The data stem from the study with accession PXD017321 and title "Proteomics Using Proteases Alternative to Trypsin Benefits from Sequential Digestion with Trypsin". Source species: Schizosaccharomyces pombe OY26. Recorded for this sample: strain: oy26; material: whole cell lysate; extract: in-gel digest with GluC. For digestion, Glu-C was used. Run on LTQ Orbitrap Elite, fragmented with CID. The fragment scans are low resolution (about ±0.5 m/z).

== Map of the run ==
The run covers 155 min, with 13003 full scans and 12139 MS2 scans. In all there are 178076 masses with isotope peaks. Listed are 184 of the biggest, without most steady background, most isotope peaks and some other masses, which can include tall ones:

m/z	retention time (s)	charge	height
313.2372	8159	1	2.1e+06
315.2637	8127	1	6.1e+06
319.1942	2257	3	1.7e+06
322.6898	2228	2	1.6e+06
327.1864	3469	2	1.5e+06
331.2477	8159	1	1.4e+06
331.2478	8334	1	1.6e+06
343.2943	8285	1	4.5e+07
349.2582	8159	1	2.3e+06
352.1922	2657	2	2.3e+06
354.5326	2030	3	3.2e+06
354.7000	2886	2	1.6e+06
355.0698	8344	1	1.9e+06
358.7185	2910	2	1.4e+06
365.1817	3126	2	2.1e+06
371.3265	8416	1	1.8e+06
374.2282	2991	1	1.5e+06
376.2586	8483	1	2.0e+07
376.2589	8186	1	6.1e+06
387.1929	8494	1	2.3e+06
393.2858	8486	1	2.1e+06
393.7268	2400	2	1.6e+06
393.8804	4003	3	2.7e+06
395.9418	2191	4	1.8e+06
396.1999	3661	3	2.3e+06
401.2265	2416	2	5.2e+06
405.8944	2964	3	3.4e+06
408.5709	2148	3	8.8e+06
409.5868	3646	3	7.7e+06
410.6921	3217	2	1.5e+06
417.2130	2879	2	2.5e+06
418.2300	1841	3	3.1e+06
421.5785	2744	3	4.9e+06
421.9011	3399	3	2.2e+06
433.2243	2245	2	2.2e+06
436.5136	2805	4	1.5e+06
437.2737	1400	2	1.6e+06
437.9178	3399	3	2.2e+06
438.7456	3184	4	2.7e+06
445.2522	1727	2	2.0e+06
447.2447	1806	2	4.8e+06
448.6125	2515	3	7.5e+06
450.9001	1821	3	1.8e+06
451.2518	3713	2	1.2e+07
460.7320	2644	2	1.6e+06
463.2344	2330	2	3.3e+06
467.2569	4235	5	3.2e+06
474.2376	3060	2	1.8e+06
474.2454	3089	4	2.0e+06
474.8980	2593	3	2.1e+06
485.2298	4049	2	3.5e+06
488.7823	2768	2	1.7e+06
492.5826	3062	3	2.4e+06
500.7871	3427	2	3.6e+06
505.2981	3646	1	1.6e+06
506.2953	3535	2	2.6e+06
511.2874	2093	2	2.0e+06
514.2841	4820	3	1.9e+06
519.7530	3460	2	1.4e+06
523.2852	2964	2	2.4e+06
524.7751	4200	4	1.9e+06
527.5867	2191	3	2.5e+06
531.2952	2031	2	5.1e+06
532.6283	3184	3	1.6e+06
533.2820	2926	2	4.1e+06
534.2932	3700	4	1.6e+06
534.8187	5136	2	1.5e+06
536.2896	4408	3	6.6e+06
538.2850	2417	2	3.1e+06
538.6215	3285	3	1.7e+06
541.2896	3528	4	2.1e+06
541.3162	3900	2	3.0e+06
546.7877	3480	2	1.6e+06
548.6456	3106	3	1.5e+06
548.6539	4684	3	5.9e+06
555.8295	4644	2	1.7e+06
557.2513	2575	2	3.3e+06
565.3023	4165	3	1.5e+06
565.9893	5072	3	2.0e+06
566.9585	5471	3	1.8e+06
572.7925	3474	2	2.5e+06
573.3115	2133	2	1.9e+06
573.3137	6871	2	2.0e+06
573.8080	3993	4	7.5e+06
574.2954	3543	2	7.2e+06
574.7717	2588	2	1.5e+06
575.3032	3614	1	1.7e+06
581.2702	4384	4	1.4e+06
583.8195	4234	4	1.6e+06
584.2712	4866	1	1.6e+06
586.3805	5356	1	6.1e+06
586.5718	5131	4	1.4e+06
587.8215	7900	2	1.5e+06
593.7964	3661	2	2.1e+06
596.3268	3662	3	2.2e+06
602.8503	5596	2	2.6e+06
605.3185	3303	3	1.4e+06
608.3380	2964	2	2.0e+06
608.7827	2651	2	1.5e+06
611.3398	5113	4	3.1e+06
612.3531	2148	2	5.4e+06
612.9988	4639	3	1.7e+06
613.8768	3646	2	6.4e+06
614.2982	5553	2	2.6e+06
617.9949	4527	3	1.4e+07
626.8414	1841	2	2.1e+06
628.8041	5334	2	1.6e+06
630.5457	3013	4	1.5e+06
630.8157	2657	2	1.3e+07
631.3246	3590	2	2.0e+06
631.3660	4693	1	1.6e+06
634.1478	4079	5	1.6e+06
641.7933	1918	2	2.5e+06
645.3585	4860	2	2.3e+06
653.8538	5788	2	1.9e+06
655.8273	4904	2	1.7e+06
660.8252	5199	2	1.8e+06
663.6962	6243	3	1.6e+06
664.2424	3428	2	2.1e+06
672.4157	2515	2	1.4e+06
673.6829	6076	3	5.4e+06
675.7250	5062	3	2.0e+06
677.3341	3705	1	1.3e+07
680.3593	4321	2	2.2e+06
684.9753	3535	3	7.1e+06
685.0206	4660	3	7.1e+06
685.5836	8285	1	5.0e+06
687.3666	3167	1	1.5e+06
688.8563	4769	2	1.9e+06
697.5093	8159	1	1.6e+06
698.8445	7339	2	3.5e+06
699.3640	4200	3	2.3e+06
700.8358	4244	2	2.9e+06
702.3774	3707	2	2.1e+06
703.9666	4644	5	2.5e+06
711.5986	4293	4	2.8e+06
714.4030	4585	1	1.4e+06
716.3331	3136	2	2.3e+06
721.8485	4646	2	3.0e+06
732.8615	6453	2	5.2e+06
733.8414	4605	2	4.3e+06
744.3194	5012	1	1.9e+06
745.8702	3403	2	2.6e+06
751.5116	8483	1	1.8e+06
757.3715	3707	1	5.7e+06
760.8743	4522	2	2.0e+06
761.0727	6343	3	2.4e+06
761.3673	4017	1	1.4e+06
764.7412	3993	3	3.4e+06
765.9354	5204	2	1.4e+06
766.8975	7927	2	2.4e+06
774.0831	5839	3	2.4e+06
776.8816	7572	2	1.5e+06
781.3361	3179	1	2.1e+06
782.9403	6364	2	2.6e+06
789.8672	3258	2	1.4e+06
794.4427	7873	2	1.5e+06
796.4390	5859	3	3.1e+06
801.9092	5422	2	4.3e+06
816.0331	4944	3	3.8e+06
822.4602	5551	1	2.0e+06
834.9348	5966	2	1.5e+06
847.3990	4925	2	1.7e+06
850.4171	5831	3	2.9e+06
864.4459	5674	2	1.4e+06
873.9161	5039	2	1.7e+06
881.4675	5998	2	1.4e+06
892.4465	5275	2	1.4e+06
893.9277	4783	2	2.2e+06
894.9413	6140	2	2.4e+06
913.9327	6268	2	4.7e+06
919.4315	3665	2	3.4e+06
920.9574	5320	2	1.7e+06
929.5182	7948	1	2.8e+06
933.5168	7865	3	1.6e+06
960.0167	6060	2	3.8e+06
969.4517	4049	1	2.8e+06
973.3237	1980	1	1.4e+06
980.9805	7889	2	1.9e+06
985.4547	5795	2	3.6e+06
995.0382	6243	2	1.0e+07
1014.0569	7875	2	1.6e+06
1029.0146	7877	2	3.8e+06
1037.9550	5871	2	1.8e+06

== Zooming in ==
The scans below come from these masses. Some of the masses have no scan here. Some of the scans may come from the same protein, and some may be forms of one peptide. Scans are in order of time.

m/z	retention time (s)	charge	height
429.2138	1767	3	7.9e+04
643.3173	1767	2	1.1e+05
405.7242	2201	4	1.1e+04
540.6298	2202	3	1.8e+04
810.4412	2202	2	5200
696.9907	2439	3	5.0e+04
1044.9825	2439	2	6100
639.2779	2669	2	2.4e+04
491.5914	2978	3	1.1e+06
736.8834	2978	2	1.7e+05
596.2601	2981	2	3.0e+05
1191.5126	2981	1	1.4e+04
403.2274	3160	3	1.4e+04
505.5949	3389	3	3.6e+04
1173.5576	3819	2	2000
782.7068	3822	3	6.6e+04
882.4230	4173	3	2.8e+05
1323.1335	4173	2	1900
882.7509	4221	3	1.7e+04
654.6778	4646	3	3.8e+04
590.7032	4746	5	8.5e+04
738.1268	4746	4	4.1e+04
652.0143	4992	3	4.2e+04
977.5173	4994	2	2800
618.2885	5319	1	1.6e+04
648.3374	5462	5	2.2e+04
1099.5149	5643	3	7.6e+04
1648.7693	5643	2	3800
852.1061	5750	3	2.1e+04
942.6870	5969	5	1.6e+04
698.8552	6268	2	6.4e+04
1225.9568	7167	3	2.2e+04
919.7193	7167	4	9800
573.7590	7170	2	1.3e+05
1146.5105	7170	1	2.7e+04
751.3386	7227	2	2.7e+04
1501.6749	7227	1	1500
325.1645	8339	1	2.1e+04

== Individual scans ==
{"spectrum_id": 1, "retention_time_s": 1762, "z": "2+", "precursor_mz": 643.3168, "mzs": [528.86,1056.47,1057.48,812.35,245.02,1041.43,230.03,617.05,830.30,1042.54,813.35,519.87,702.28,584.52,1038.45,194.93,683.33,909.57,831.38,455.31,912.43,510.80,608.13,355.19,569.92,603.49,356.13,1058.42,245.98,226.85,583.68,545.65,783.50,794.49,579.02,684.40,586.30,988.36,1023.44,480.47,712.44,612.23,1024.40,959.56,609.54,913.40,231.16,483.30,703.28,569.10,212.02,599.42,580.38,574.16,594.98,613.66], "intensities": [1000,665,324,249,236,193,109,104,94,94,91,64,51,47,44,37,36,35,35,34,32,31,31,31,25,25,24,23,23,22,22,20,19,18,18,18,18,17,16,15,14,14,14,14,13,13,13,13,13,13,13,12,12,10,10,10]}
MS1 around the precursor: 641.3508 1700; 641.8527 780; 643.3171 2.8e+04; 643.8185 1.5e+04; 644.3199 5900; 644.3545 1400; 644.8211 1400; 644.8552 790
Peak annotations:
ion	m/z
y2 +PE	245.02
y6	702.28
y7 +K	830.30
y9 +PE	1056.47
y9²⁺	528.86
b2 +TQ	230.03
b8	912.43
b9 +E	1041.43
y7-H2O	812.35
y9-H2O	1038.45
y9-H2O²⁺	519.87
y10-H2O²⁺	583.68
y6 M+1	703.28
y7 M+1	831.38
b8 M+1	913.40
b9 M+1	1042.54
y9 M+1	1057.48
Plausible peptides:
* TQPEKKAEEPE [confident, 99%]

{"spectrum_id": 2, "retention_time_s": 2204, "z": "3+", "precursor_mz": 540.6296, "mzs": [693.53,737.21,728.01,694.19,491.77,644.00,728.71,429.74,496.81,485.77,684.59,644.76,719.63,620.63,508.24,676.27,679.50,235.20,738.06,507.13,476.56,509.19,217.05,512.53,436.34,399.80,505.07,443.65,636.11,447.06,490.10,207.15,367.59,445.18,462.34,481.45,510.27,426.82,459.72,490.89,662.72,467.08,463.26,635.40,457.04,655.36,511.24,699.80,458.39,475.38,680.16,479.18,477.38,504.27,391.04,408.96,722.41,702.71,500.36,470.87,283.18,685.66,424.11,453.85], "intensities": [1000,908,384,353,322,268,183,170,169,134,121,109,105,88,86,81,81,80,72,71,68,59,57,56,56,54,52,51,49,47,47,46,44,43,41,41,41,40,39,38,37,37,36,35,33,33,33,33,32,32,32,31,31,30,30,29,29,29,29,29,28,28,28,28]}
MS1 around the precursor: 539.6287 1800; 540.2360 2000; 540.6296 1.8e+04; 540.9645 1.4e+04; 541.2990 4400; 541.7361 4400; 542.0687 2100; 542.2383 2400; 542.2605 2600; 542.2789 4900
Peak annotations:
ion	m/z
b11²⁺	644.00
b11³⁺	429.74
b13²⁺ +VS	737.21
b13³⁺	491.77
y11-H2O²⁺	620.63
b13-H2O²⁺	728.01
y12²⁺ or b12²⁺	693.53
Plausible peptides:
* AYKKKDALRPDVSE [confident, 99%]

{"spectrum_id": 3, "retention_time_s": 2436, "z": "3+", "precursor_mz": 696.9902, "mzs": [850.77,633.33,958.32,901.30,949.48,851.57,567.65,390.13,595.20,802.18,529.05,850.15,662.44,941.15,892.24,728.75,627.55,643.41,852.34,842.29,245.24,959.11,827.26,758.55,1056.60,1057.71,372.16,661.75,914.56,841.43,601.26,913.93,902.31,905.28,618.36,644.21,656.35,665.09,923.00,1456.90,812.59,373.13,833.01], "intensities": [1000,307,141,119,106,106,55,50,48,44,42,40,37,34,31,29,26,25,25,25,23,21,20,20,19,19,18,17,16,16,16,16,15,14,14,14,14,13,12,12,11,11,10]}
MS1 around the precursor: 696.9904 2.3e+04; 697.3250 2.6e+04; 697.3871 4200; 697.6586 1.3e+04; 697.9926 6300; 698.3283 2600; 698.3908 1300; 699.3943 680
Peak annotations:
ion	m/z
y2 +PE	245.24
y9	1056.60
y11²⁺ +TQ	643.41
y14²⁺ +STE	802.18
y15²⁺ +P	850.77
y15³⁺	567.65
y16²⁺ +T	901.30
y17²⁺ +N	958.32
b4	390.13
y17-H2O³⁺	633.33
Plausible peptides:
* SSNTPSTETQPEKKAEEPE [confident, 99%]

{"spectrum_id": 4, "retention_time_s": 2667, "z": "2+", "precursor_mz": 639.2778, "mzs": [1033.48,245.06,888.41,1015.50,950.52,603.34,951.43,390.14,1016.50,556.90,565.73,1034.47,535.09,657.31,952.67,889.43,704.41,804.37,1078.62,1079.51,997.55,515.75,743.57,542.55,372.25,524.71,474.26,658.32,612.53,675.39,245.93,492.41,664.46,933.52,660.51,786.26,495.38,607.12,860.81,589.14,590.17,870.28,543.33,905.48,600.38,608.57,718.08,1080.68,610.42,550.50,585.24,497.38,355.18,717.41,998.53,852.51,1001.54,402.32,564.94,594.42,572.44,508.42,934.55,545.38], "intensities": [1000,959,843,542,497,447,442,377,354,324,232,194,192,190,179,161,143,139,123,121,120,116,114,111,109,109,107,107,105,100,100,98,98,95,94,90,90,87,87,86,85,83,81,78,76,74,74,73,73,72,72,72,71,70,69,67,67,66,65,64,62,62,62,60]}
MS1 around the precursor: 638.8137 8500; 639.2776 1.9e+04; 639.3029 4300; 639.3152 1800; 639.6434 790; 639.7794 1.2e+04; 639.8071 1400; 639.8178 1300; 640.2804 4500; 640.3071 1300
Peak annotations:
ion	m/z
y2 +PE	245.06
y4 +TQ	474.26
y5 +E	603.34
y6 +T	704.41
y8 +PS	888.41
b4	390.14
b7 +PST	675.39
b8 +E	804.37
b9 +T	905.48
b10 +Q	1033.48
y3-H2O	355.18
y5-H2O	585.24
b4-H2O	372.25
b7-H2O	657.31
b8-H2O	786.26
b10-H2O	1015.50
y8 M+1	889.43
b10-H2O M+1	1016.50
b10 M+1	1034.47
Plausible peptides:
* SSNTPSTETQPE [confident, 99%]

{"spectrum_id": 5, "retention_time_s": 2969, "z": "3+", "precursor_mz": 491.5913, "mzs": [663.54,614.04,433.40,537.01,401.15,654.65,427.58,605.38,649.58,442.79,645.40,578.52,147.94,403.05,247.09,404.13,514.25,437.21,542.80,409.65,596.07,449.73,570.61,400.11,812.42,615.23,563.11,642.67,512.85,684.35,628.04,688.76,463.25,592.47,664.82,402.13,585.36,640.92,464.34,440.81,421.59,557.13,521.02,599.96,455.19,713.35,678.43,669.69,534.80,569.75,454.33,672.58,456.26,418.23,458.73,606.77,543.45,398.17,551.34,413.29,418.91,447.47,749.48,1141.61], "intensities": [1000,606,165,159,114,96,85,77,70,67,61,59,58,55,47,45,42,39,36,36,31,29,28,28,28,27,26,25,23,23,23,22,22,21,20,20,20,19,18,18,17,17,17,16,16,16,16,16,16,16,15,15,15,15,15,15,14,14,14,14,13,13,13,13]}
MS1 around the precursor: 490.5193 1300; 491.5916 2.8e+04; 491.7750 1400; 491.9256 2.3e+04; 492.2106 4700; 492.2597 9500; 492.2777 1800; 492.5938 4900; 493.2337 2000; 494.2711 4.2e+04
Peak annotations:
ion	m/z
y1 +E	147.94
y2 +V	247.09
y10²⁺	537.01
b4	401.15
b5 +L	514.25
b8²⁺ +KKQ	449.73
b10²⁺ +AD	542.80
b11²⁺ +A	578.52
b12²⁺ +A	614.04
b13²⁺ +V	663.54
y11-H2O²⁺	585.36
b13-H2O²⁺	654.65
b4 M+1	402.13
Plausible peptides:
* PSTDLKKQADAAVE [confident, 99%]

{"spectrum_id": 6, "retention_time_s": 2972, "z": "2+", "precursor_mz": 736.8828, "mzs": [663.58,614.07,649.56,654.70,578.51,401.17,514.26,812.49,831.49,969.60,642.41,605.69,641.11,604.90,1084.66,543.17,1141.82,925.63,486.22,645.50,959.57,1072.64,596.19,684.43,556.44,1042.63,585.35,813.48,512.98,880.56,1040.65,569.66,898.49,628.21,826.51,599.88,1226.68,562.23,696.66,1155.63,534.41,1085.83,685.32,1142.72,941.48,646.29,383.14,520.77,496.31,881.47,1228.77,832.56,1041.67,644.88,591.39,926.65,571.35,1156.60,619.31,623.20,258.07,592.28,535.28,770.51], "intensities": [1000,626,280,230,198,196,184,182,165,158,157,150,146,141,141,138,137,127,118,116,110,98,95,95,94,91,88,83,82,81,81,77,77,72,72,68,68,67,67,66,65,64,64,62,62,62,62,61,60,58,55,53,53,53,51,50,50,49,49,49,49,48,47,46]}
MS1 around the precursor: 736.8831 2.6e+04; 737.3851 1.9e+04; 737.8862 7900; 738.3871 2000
Same neutral mass as scan 5, in a different charge state and at about the same time. Recurring here: that scan's b4, b5, b11²⁺, b12²⁺ and b13²⁺.
Peak annotations:
ion	m/z
y8	831.49
y9 +K	959.57
y10 +L	1072.64
y12²⁺ +TD	644.88
b4	401.17
b5 +L	514.26
b6 +K	642.41
b7 +K	770.51
b8 +Q	898.49
b9 +A	969.60
b10 +D	1084.66
b11 +A	1155.63
b11²⁺	578.51
b12 +A	1226.68
b12²⁺	614.07
b13²⁺ +V	663.58
y11-H2O²⁺	585.35
b4-H2O	383.14
b5-H2O	496.31
b8-H2O	880.56
a5 or y5-H2O	486.22
y8 M+1	832.56
b10 M+1	1085.83
b11 M+1	1156.60
Plausible peptides:
* PSTDLKKQADAAVE [confident, 99%]

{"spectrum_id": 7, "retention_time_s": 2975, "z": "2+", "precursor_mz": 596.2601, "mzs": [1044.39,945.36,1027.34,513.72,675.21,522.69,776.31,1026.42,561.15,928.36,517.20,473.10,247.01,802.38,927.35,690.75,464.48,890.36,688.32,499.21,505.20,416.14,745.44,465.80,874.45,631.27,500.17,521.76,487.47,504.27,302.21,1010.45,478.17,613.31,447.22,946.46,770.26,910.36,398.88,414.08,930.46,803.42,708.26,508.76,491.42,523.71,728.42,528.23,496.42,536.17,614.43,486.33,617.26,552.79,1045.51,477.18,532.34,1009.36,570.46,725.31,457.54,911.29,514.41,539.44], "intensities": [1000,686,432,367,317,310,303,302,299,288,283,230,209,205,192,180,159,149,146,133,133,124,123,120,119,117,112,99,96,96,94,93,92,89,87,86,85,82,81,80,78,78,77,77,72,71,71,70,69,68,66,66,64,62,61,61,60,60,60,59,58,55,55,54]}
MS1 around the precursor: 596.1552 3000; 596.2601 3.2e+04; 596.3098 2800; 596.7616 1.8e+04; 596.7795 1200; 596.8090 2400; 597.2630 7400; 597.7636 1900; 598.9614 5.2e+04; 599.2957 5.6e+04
Peak annotations:
ion	m/z
y2 +VE	247.01
y4 +EA	447.22
y5 +N	561.15
y6 +N	675.21
y7 +T	776.31
y8 +N	890.36
b3 +SDV	302.21
b4 +N	416.14
b5 +T	517.20
b6 +N	631.27
b8 +NE	874.45
b9 +A	945.36
b10 +V	1044.39
b5-H2O	499.21
b6-H2O	613.31
b9-H2O	927.35
b9-NH3	928.36
b10-H2O	1026.42
b9 M+1	946.46
b10 M+1	1045.51
Plausible peptides:
* SDVNTNNEAVE [confident, 99%]

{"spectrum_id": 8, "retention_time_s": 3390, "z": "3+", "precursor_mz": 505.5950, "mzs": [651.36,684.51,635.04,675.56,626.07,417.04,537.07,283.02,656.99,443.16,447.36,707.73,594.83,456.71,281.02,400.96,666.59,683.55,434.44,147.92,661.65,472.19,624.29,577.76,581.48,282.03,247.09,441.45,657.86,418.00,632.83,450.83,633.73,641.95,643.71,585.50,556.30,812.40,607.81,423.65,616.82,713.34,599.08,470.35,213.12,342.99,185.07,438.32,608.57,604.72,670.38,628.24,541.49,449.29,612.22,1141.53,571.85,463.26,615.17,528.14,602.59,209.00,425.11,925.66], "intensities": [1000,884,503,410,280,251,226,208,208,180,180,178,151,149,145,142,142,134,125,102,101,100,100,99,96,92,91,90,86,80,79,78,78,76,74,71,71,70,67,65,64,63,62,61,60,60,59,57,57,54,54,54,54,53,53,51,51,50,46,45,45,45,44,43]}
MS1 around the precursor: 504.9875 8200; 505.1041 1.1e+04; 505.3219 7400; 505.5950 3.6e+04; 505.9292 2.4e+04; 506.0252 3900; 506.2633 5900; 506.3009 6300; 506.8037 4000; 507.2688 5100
Compared with scan 5, the neutral mass is about 42.01 Da heavier. The peaks in common include scan 5's y1, y2 and y10²⁺. Shifted by that mass, divided by the ion's charge: scan 5's b4 to 443.16, b5 to 556.30, b12²⁺ to 635.04.
Peak annotations:
ion	m/z
y1 +E	147.92
y2 +V	247.09
y10²⁺	537.07
b4	443.16
b5 +L	556.30
b7 +KK	812.40
b12²⁺	635.04
b13³⁺ +V	456.71
b2-H2O	209.00
b4-H2O	425.11
b12-H2O²⁺	626.07
b13-H2O²⁺	675.56
b13²⁺ or b6	684.51
Plausible peptides:
* [+42.0106]-PSTDLKKQADAAVE [confident, 99%]

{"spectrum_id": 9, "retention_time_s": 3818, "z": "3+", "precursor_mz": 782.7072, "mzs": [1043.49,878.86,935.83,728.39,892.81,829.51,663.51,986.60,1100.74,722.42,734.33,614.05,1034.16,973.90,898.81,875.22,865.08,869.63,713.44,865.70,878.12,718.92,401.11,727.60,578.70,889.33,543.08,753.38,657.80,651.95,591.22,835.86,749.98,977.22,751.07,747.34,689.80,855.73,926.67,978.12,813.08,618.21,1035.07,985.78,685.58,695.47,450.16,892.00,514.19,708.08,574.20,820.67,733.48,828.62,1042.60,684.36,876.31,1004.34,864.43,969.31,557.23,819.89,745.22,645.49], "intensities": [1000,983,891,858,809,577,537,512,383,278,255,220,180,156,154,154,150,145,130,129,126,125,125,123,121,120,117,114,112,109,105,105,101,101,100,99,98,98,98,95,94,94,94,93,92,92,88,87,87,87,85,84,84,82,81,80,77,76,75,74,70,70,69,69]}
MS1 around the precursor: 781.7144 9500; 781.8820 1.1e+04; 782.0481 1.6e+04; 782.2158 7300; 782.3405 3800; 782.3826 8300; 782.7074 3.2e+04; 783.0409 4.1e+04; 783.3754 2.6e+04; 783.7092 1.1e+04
Compared with scan 5, the neutral mass is about 873.35 Da heavier. Recurring here: that scan's b8²⁺, b10²⁺, b11²⁺, b12²⁺ and b13²⁺. Moved by the same mass, divided by the ion's charge: scan 5's y10²⁺ to 973.90 (y18²⁺ here).
Peak annotations:
ion	m/z
y8	892.81
y18²⁺	973.90
b8	898.81
b8²⁺	450.16
b10²⁺ +AD	543.08
b11²⁺ +A	578.70
b12²⁺ +A	614.05
b13²⁺ +V	663.51
b17²⁺	878.86
b18²⁺ +N	935.83
b20²⁺ +TN	1043.49
Plausible peptides:
* PSTDLKKQADAAVESDVNTNNE [confident, 99%]

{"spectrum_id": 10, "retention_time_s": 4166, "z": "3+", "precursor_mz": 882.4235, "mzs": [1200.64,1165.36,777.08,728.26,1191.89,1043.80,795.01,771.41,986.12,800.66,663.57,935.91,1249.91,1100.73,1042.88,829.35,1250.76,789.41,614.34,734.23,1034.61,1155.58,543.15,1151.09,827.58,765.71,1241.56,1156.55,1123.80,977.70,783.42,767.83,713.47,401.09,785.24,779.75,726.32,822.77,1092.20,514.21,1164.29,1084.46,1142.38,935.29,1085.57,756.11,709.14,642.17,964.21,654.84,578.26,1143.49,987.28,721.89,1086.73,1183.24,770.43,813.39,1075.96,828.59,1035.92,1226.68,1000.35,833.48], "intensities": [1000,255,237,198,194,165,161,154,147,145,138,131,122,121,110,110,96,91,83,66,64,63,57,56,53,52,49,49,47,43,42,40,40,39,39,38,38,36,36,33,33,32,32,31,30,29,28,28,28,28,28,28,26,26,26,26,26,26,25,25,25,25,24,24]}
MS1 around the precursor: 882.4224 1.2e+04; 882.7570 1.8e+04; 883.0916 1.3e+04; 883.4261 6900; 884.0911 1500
Compared with scan 5, the neutral mass is about 1172.50 Da heavier. Recurring here: scan 5's b4, b5 and b13²⁺.
Peak annotations:
ion	m/z
b4	401.09
b5 +L	514.21
b7 +KK	770.43
b10 +QAD	1084.46
b11 +A	1155.58
b12 +A	1226.68
b13²⁺ +V	663.57
b15²⁺ +ES	771.41
b16²⁺ +D	829.35
b18²⁺ +VN	935.91
b19²⁺ +T	986.12
b20²⁺ +N	1042.88
b22³⁺ +NE	777.08
b23³⁺ +A	800.66
b24²⁺ +V	1249.91
b11 M+1	1156.55
Plausible peptides:
* PSTDLKKQADAAVESDVNTNNEAVE [confident, 99%]

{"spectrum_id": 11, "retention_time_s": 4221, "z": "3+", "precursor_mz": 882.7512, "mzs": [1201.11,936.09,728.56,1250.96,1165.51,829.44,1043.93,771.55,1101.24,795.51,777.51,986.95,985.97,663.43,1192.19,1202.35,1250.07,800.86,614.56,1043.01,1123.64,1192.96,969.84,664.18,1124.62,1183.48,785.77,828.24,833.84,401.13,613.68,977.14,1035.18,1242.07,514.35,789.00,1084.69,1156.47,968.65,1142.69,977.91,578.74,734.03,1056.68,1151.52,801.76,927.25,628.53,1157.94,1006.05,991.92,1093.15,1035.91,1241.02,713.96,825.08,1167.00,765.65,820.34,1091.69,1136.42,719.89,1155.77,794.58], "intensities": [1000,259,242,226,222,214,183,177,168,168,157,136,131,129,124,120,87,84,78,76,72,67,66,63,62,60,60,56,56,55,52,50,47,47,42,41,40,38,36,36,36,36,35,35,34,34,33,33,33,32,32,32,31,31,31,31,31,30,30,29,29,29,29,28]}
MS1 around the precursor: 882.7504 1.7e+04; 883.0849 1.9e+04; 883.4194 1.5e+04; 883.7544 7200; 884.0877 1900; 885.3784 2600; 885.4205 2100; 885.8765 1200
Peak annotations:
ion	m/z
y7	777.51
b5	514.35
b9	969.84
b10 +D	1084.69
b11 +A	1155.77
b13²⁺ +AV	663.43
b15²⁺ +ES	771.55
b19²⁺	985.97
b22²⁺ +NN[+0.9840]E	1165.51
b24²⁺ +AV	1250.07
Plausible peptides:
* PSTDLKKQADAAVESDVNTNN[+0.9840]EAVE [tentative, 50%]
* PSTDLKKQADAAVESDVNTN[+0.9840]NEAVE [doubtful, 15%]
* PSTDLKKQ[+0.9840]ADAAVESDVNTNNEAVE [doubtful, 15%]
* PSTDLKKQADAAVESDVN[+0.9840]TNNEAVE [doubtful, 10%]

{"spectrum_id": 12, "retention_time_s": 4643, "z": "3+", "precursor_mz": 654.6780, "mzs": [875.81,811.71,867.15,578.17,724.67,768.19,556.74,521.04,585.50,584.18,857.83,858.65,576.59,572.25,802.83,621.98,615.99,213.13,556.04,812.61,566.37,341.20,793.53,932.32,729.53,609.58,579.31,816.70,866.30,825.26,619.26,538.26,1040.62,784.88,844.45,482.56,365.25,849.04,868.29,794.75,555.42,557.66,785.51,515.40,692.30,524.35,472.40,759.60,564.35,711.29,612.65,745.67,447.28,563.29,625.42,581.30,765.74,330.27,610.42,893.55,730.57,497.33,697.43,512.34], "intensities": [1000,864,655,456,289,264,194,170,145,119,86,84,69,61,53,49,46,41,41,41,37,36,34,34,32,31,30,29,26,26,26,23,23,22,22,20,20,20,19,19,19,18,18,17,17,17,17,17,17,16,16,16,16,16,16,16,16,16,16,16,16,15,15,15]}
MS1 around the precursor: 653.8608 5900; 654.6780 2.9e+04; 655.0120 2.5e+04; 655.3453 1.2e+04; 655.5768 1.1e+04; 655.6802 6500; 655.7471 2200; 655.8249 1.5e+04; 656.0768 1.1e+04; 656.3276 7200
Peak annotations:
ion	m/z
y6	729.53
y7 +D	844.45
y9 +PV	1040.62
y9²⁺	521.04
y10²⁺ +E	585.50
y12²⁺ +YD	724.67
y13²⁺ +S	768.19
y14²⁺ +S	811.71
y15²⁺ +Q	875.81
y15³⁺	584.18
y16²⁺ +I	932.32
b2 +VI	213.13
b3 +Q	341.20
b7	793.53
y15-H2O³⁺	578.17
y6 M+1	730.57
Plausible peptides:
* VIQSSYDEPVDARKIIE [confident, 99%]

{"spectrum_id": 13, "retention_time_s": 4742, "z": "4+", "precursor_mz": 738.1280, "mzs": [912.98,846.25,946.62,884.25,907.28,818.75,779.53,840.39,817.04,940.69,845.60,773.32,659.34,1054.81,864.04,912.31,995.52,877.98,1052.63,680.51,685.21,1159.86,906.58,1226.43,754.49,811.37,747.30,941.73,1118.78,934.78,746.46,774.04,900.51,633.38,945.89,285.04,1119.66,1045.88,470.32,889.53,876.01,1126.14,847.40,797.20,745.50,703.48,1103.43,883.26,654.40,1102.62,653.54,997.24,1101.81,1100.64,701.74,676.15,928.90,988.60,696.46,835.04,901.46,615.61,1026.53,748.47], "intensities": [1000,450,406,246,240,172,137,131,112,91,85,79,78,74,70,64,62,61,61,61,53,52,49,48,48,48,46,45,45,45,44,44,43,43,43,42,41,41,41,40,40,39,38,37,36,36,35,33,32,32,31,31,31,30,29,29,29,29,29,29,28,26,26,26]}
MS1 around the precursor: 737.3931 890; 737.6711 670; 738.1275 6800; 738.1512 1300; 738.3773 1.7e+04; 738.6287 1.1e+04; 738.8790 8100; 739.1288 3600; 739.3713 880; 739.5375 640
Peak annotations:
ion	m/z
y2 +HE	285.04
y4 +AN	470.32
y5 +Y	633.38
y6 +N	747.30
y7 +V	846.25
y13²⁺	754.49
y14²⁺ +K	818.75
y15²⁺ +D	876.01
y19²⁺	1118.78
y20³⁺ +V	779.53
y21³⁺ +L	817.04
y25³⁺	946.62
b19²⁺	1052.63
y6 M+1	748.47
y7 M+1	847.40
Plausible peptides:
* ITSLSLVKDQNDKPRGFGFVNYANHE [confident, 99%]

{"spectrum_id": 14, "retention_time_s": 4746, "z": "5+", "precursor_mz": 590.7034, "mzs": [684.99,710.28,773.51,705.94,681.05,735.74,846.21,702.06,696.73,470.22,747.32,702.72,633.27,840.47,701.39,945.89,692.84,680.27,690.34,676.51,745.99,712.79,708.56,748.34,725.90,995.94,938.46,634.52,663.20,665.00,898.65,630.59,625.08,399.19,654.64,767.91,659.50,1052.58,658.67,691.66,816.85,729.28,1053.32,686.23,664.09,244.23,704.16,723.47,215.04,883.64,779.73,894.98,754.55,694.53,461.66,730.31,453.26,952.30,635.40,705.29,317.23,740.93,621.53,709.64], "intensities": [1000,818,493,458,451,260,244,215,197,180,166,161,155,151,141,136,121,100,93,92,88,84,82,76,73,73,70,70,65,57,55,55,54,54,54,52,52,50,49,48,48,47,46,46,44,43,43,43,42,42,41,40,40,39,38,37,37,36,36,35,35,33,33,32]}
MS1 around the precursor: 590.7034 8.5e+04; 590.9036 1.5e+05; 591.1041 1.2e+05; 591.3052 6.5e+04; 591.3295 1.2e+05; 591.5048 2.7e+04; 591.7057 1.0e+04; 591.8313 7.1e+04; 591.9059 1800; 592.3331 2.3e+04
The same neutral mass as scan 13, at another charge and at about the same time. Shared peaks include scan 13's b19²⁺, y4, y5, y6 and y13²⁺.
Peak annotations:
ion	m/z
y3 +NHE	399.19
y4 +A	470.22
y5 +Y	633.27
y6 +N	747.32
y12²⁺	705.94
y13²⁺ +P	754.55
b2 +IT	215.04
b19²⁺	1052.58
b19³⁺	702.06
y7 or y22³⁺	846.21
y6 M+1	748.34
Plausible peptides:
* ITSLSLVKDQNDKPRGFGFVNYANHE [confident, 98%]

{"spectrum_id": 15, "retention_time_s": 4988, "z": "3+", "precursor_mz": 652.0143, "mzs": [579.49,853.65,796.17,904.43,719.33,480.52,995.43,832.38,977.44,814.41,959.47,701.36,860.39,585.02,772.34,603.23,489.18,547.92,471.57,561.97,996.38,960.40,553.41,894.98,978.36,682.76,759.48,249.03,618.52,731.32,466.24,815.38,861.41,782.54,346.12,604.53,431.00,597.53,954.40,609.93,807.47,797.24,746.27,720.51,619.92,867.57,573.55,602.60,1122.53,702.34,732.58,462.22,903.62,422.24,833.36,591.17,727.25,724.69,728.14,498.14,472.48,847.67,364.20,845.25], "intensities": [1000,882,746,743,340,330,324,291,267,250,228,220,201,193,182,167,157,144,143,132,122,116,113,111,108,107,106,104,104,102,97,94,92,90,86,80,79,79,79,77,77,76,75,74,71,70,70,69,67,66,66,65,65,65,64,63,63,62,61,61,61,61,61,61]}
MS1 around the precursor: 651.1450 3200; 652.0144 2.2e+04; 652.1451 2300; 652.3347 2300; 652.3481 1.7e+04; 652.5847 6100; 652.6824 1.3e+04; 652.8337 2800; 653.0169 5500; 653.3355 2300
Peak annotations:
ion	m/z
y2 +TE	249.03
y3 +D	364.20
y5 +NL	591.17
y6 +K	719.33
y7 +I	832.38
y8 +Y	995.43
y9²⁺ +V	547.92
b7	746.27
b8 +N	860.39
b9 +V	959.47
b9²⁺	480.52
b10 +Y	1122.53
b10²⁺	561.97
b11²⁺ +I	618.52
b12²⁺ +K	682.76
b14²⁺ +NL	796.17
b15²⁺ +D	853.65
b16²⁺ +T	904.43
b16³⁺	603.23
y3-H2O	346.12
y6-H2O	701.36
y7-H2O	814.41
y8-H2O	977.44
y8-H2O²⁺	489.18
b16-H2O²⁺	894.98
y6 M+1	720.51
y7 M+1	833.36
b8 M+1	861.41
b9 M+1	960.40
y8-H2O M+1	978.36
y8 M+1	996.38
Plausible peptides:
* ALKANFTNVYIKNLDTE [confident, 99%]

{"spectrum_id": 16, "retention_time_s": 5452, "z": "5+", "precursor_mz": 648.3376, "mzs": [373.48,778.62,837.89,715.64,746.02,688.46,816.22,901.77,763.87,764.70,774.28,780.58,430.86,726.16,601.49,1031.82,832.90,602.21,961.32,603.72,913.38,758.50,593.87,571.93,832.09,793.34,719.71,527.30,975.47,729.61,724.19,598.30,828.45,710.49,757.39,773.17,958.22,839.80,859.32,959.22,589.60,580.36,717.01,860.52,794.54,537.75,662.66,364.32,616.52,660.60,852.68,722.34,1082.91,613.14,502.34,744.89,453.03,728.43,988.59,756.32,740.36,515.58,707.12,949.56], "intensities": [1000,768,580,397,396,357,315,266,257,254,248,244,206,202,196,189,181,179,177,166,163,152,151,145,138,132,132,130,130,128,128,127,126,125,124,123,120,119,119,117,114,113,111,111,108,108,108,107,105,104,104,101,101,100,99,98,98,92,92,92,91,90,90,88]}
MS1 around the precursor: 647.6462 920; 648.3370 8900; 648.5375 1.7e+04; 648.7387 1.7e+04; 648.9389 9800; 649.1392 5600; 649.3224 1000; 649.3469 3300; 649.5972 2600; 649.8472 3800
Peak annotations:
ion	m/z
y5	616.52
y6²⁺ +E	373.48
y8 +DD	975.47
y13²⁺	780.58
y14²⁺ +N	837.89
y15²⁺ +K	901.77
y16²⁺ +I	958.22
y17²⁺ +F	1031.82
y17³⁺	688.46
y21³⁺	816.22
b4	502.34
b6 +YQ	793.34
b8 +GV	949.56
b18²⁺	1082.91
y6-NH3	728.43
Plausible peptides:
* KMNKYQGVNLFIKNLQDEVDDERLKAE [confident, 99%]

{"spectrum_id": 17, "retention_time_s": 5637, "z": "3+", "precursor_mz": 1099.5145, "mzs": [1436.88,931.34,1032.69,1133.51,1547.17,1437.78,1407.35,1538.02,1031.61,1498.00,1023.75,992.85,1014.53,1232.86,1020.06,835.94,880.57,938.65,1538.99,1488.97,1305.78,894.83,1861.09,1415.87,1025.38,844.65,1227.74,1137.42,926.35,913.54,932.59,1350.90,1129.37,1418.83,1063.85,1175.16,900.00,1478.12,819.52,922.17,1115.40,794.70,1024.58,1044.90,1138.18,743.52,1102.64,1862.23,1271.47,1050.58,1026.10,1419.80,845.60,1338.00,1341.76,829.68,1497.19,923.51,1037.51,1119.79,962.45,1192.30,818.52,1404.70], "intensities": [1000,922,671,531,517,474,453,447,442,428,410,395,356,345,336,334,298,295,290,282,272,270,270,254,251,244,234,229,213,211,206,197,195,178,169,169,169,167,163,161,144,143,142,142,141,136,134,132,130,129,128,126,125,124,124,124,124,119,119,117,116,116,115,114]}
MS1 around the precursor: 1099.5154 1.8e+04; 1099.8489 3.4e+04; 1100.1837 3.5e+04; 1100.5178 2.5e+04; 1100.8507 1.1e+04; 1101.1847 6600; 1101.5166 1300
Peak annotations:
ion	m/z
y10	1023.75
y15	1436.88
y16 +T	1538.02
b8	743.52
b9 +T	844.65
b11 +ST	1032.69
b15	1415.87
b19²⁺	880.57
b20 +T	1861.09
b20²⁺	931.34
b33²⁺	1547.17
b10-H2O	913.54
b20-H2O²⁺	922.17
b27-H2O²⁺	1227.74
b28-H2O²⁺	1271.47
b9 M+1	845.60
y10 M+1	1024.58
y15 M+1	1437.78
y16 M+1	1538.99
b20 M+1	1862.23
Plausible peptides:
* AAAEPSESTSTPTNASSVATPSGTAPTSASLYVGE [fairly confident, 90%]

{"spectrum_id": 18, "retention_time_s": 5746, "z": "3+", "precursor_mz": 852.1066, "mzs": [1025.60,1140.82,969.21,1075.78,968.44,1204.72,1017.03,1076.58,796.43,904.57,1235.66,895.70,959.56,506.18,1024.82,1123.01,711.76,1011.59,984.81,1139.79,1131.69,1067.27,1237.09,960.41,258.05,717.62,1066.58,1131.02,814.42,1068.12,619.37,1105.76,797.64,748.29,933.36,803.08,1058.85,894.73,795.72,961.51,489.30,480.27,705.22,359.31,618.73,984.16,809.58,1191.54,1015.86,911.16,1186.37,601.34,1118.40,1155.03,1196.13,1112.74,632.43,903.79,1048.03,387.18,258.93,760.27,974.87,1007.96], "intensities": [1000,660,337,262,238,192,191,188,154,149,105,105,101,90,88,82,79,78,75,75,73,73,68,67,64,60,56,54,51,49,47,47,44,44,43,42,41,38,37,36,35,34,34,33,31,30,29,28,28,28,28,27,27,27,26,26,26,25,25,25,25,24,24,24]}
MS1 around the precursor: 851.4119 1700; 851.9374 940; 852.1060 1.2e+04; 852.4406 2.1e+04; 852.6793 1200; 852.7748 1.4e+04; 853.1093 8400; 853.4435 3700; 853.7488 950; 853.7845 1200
Against scan 15, this peptide measures about 600.28 Da heavier. Shared peaks include scan 15's b9 and b14²⁺. Moved by the same mass: scan 15's y5 to 1191.54 (y10 here).
Peak annotations:
ion	m/z
y4	506.18
y5 +I	619.37
y6 +E	748.29
y10	1191.54
b9	959.56
b11 +YI	1235.66
b14²⁺ +KNL	796.43
b17²⁺ +DTE	968.44
b18²⁺ +I	1024.82
b19²⁺ +T	1075.78
y3-H2O	387.18
y5-H2O	601.34
b9 M+1	960.41
Plausible peptides:
* ALKANFTNVYIKNLDTEITEQE [confident, 99%]

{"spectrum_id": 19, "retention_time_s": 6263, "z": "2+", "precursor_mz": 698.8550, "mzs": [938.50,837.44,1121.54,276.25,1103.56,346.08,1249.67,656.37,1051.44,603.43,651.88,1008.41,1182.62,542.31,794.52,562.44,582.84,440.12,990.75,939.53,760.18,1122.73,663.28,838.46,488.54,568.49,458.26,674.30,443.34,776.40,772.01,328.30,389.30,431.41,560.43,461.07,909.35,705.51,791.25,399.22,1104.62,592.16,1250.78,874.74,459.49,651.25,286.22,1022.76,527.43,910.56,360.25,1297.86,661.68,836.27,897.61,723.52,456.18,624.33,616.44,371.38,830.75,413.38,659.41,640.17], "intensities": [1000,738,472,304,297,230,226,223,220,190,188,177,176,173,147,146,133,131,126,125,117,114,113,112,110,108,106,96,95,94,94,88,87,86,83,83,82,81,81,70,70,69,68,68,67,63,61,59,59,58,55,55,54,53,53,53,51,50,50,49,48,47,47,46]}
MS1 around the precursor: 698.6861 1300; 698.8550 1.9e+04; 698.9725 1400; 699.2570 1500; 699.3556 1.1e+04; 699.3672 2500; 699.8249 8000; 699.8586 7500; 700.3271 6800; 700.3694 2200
Peak annotations:
ion	m/z
y2 +KE	276.25
y3 +L	389.30
y4 +V	488.54
y5 +D	603.43
y6 +A	674.30
y7 +Y	837.44
y8 +T	938.50
y9 +L	1051.44
y10 +M	1182.62
y10²⁺	592.16
b3 +VDM	346.08
b5 +LT	560.43
b6 +Y	723.52
b7 +A	794.52
b8 +D	909.35
b9 +V	1008.41
b10 +L	1121.54
b11 +K	1249.67
y3-H2O	371.38
y6-H2O	656.37
b3-H2O	328.30
b5-H2O	542.31
b7-H2O	776.40
b10-H2O	1103.56
y7 M+1	838.46
y8 M+1	939.53
b10-H2O M+1	1104.62
b10 M+1	1122.73
b11 M+1	1250.78
Plausible peptides:
* VDMLTYADVLKE [confident, 99%]

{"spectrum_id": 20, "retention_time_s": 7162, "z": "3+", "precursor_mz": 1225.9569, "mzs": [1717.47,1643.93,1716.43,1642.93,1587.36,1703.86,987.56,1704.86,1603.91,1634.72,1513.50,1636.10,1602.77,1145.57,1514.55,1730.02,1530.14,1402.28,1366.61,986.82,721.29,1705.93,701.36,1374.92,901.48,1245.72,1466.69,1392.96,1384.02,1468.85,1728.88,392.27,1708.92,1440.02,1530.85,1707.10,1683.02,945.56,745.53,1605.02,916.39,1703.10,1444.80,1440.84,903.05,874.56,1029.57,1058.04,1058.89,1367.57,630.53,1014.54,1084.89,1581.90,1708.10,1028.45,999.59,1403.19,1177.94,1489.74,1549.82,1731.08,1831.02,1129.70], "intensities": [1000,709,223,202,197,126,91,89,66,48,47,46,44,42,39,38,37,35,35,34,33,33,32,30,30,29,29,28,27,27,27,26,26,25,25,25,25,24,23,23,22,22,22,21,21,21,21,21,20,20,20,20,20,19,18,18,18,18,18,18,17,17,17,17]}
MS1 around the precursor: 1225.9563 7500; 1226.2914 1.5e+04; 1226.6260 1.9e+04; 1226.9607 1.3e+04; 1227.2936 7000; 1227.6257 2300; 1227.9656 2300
Peak annotations:
ion	m/z
y3 +FPE	392.27
y8	945.56
y10 +TV	1145.57
y25²⁺	1444.80
b9	916.39
b12 +TLD	1245.72
b14 +ED	1489.74
b14²⁺	745.53
b15 +I	1602.77
b16 +T	1703.86
b31²⁺	1716.43
y14-NH3	1643.93
y15-H2O	1730.02
b30²⁺ or y14-H2O	1642.93
b16 M+1	1704.86
y15-H2O M+1	1731.08
Plausible peptides:
* TSFAPNAVKTLDEDITPQSSNWQTVAKQIIFPE [fairly confident, 90%]

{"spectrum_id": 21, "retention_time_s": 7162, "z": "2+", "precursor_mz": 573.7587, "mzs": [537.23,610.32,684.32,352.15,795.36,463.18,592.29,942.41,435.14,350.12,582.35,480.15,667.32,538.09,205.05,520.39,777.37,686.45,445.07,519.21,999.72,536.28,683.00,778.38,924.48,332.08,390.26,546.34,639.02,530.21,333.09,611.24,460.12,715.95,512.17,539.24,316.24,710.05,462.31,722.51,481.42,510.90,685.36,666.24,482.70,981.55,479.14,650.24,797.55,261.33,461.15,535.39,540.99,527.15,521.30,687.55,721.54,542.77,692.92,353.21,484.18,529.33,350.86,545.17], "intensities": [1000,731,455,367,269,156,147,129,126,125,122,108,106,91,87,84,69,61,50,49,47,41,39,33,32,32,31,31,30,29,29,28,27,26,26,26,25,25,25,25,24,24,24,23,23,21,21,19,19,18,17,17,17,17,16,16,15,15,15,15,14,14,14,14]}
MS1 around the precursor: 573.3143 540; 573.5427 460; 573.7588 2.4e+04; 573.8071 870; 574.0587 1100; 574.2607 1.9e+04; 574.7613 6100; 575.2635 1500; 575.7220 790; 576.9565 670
Peak annotations:
ion	m/z
y2 +GE	205.05
y3 +F	352.15
y4 +Q	480.15
y5 +G	537.23
y6 +F	684.32
b3 +FSD	350.12
b4 +L	463.18
b5 +F	610.32
b6 +G	667.32
b7 +Q	795.36
b8 +F	942.41
y5-H2O	519.21
y6-H2O	666.24
b3-H2O	332.08
b5-H2O	592.29
b7-H2O	777.37
b8-H2O	924.48
a4	435.14
a5	582.35
y3 M+1	353.21
y5 M+1	538.09
b5 M+1	611.24
y6 M+1	685.36
Plausible peptides:
* FSDLFGQFGE [confident, 99%]

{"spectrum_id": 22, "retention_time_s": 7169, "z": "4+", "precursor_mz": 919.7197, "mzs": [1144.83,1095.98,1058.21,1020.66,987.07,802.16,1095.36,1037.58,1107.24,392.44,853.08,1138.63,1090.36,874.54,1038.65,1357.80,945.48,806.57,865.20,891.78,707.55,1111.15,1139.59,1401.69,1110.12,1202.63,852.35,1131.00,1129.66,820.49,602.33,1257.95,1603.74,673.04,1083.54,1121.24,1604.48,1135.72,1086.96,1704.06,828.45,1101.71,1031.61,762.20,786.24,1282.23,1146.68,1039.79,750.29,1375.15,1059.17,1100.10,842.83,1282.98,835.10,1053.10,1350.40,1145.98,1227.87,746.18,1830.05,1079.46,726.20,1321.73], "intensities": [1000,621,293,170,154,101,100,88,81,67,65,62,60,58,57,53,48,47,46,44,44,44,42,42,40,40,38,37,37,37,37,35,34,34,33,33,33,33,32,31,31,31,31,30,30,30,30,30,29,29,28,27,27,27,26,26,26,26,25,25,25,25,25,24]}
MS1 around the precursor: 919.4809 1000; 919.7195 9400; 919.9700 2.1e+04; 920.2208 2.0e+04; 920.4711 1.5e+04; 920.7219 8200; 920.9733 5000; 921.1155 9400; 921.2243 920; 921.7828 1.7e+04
Peak annotations:
ion	m/z
y7	874.54
y8 +A	945.48
y17²⁺	987.07
y18²⁺ +T	1037.58
b15²⁺	802.16
b16 +T	1704.06
b16²⁺	852.35
b26²⁺	1401.69
b30³⁺	1095.98
b31³⁺ +F	1144.83
y27³⁺ or b28³⁺	1020.66
b29³⁺ or y28³⁺	1058.21
Plausible peptides:
* TSFAPNAVKTLDEDITPQSSNWQTVAKQIIFPE [fairly confident, 90%]

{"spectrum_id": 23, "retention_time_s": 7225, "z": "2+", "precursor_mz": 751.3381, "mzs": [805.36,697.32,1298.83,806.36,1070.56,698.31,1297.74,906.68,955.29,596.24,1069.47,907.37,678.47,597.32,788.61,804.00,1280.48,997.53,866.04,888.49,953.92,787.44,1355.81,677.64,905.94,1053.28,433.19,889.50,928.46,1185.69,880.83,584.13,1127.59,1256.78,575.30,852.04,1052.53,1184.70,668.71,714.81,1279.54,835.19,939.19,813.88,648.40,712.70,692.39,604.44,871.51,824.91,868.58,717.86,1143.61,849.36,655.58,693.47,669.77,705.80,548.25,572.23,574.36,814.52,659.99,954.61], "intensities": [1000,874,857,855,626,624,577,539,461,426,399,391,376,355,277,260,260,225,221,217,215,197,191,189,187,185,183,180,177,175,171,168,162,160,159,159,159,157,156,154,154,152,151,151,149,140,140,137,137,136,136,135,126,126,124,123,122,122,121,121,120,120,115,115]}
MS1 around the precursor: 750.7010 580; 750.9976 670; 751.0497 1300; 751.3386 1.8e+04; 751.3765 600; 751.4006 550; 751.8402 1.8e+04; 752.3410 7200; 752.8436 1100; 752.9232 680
Peak annotations:
ion	m/z
y5	596.24
y6 +T	697.32
y10	1069.47
b5	548.25
b7 +SG	692.39
b8 +L	805.36
y8-H2O	849.36
b8-H2O	787.44
b9-H2O	888.49
b12-H2O	1279.54
y4 or b4	433.19
Plausible peptides:
* FDLGDSGLTYDIGE [confident, 99%]

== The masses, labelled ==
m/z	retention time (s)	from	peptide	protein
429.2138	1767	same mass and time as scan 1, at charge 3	TQPEKKAEEPE	pab1
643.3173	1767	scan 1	TQPEKKAEEPE	pab1
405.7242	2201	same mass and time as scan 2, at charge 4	AYKKKDALRPDVSE	SPCC584.01c
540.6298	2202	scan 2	AYKKKDALRPDVSE	SPCC584.01c
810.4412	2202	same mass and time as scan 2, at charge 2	AYKKKDALRPDVSE	SPCC584.01c
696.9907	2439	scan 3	SSNTPSTETQPEKKAEEPE	pab1
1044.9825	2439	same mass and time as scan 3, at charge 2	SSNTPSTETQPEKKAEEPE	pab1
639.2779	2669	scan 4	SSNTPSTETQPE	pab1
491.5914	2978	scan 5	PSTDLKKQADAAVE	pab1
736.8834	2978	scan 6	PSTDLKKQADAAVE	pab1
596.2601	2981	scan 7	SDVNTNNEAVE	pab1
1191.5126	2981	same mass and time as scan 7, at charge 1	SDVNTNNEAVE	pab1
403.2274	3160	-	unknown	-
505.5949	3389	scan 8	[+42.0106]-PSTDLKKQADAAVE	pab1
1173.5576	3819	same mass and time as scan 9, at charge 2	PSTDLKKQADAAVESDVNTNNE	pab1
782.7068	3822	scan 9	PSTDLKKQADAAVESDVNTNNE	pab1
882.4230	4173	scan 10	PSTDLKKQADAAVESDVNTNNEAVE	pab1
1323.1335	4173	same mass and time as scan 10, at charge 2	PSTDLKKQADAAVESDVNTNNEAVE	pab1
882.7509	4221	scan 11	PSTDLKKQADAAVESDVNTNN[+0.9840]EAVE (site uncertain)	pab1
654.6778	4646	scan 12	VIQSSYDEPVDARKIIE	SPCC584.01c
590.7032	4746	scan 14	ITSLSLVKDQNDKPRGFGFVNYANHE	pab1
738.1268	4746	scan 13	ITSLSLVKDQNDKPRGFGFVNYANHE	pab1
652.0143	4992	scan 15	ALKANFTNVYIKNLDTE	pab1
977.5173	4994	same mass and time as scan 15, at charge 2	ALKANFTNVYIKNLDTE	pab1
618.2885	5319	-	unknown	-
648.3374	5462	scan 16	KMNKYQGVNLFIKNLQDEVDDERLKAE	pab1
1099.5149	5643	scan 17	AAAEPSESTSTPTNASSVATPSGTAPTSASLYVGE	pab1
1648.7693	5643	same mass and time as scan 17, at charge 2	AAAEPSESTSTPTNASSVATPSGTAPTSASLYVGE	pab1
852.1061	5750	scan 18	ALKANFTNVYIKNLDTEITEQE	pab1
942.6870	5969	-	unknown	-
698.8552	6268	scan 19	VDMLTYADVLKE	SPCC584.01c
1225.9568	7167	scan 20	TSFAPNAVKTLDEDITPQSSNWQTVAKQIIFPE	SPCC584.01c
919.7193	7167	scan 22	TSFAPNAVKTLDEDITPQSSNWQTVAKQIIFPE	SPCC584.01c
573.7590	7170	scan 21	FSDLFGQFGE	pab1
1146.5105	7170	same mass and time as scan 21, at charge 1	FSDLFGQFGE	pab1
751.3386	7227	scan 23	FDLGDSGLTYDIGE	SPCC584.01c
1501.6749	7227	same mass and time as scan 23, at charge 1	FDLGDSGLTYDIGE	SPCC584.01c
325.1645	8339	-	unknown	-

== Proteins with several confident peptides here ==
- Scans 1, 3, 4, 5, 6, 7, 8, 9, 10, 11, 13, 14, 15, 16, 17, 18 and 21: 13 peptides of Polyadenylate-binding protein, cytoplasmic and nuclear (pab1, P31209). These scans cover residues 2-26, 33-86, 255-312 and 357-383 of its 653 residues.
- Scans 2, 12, 19, 20, 22 and 23: 5 peptides of Probable sulfite reductase [NADPH] flavoprotein component (SPCC584.01c, Q09878). These scans cover residues 576-622, 649-662, 759-770 and 977-993 of its 1006 residues.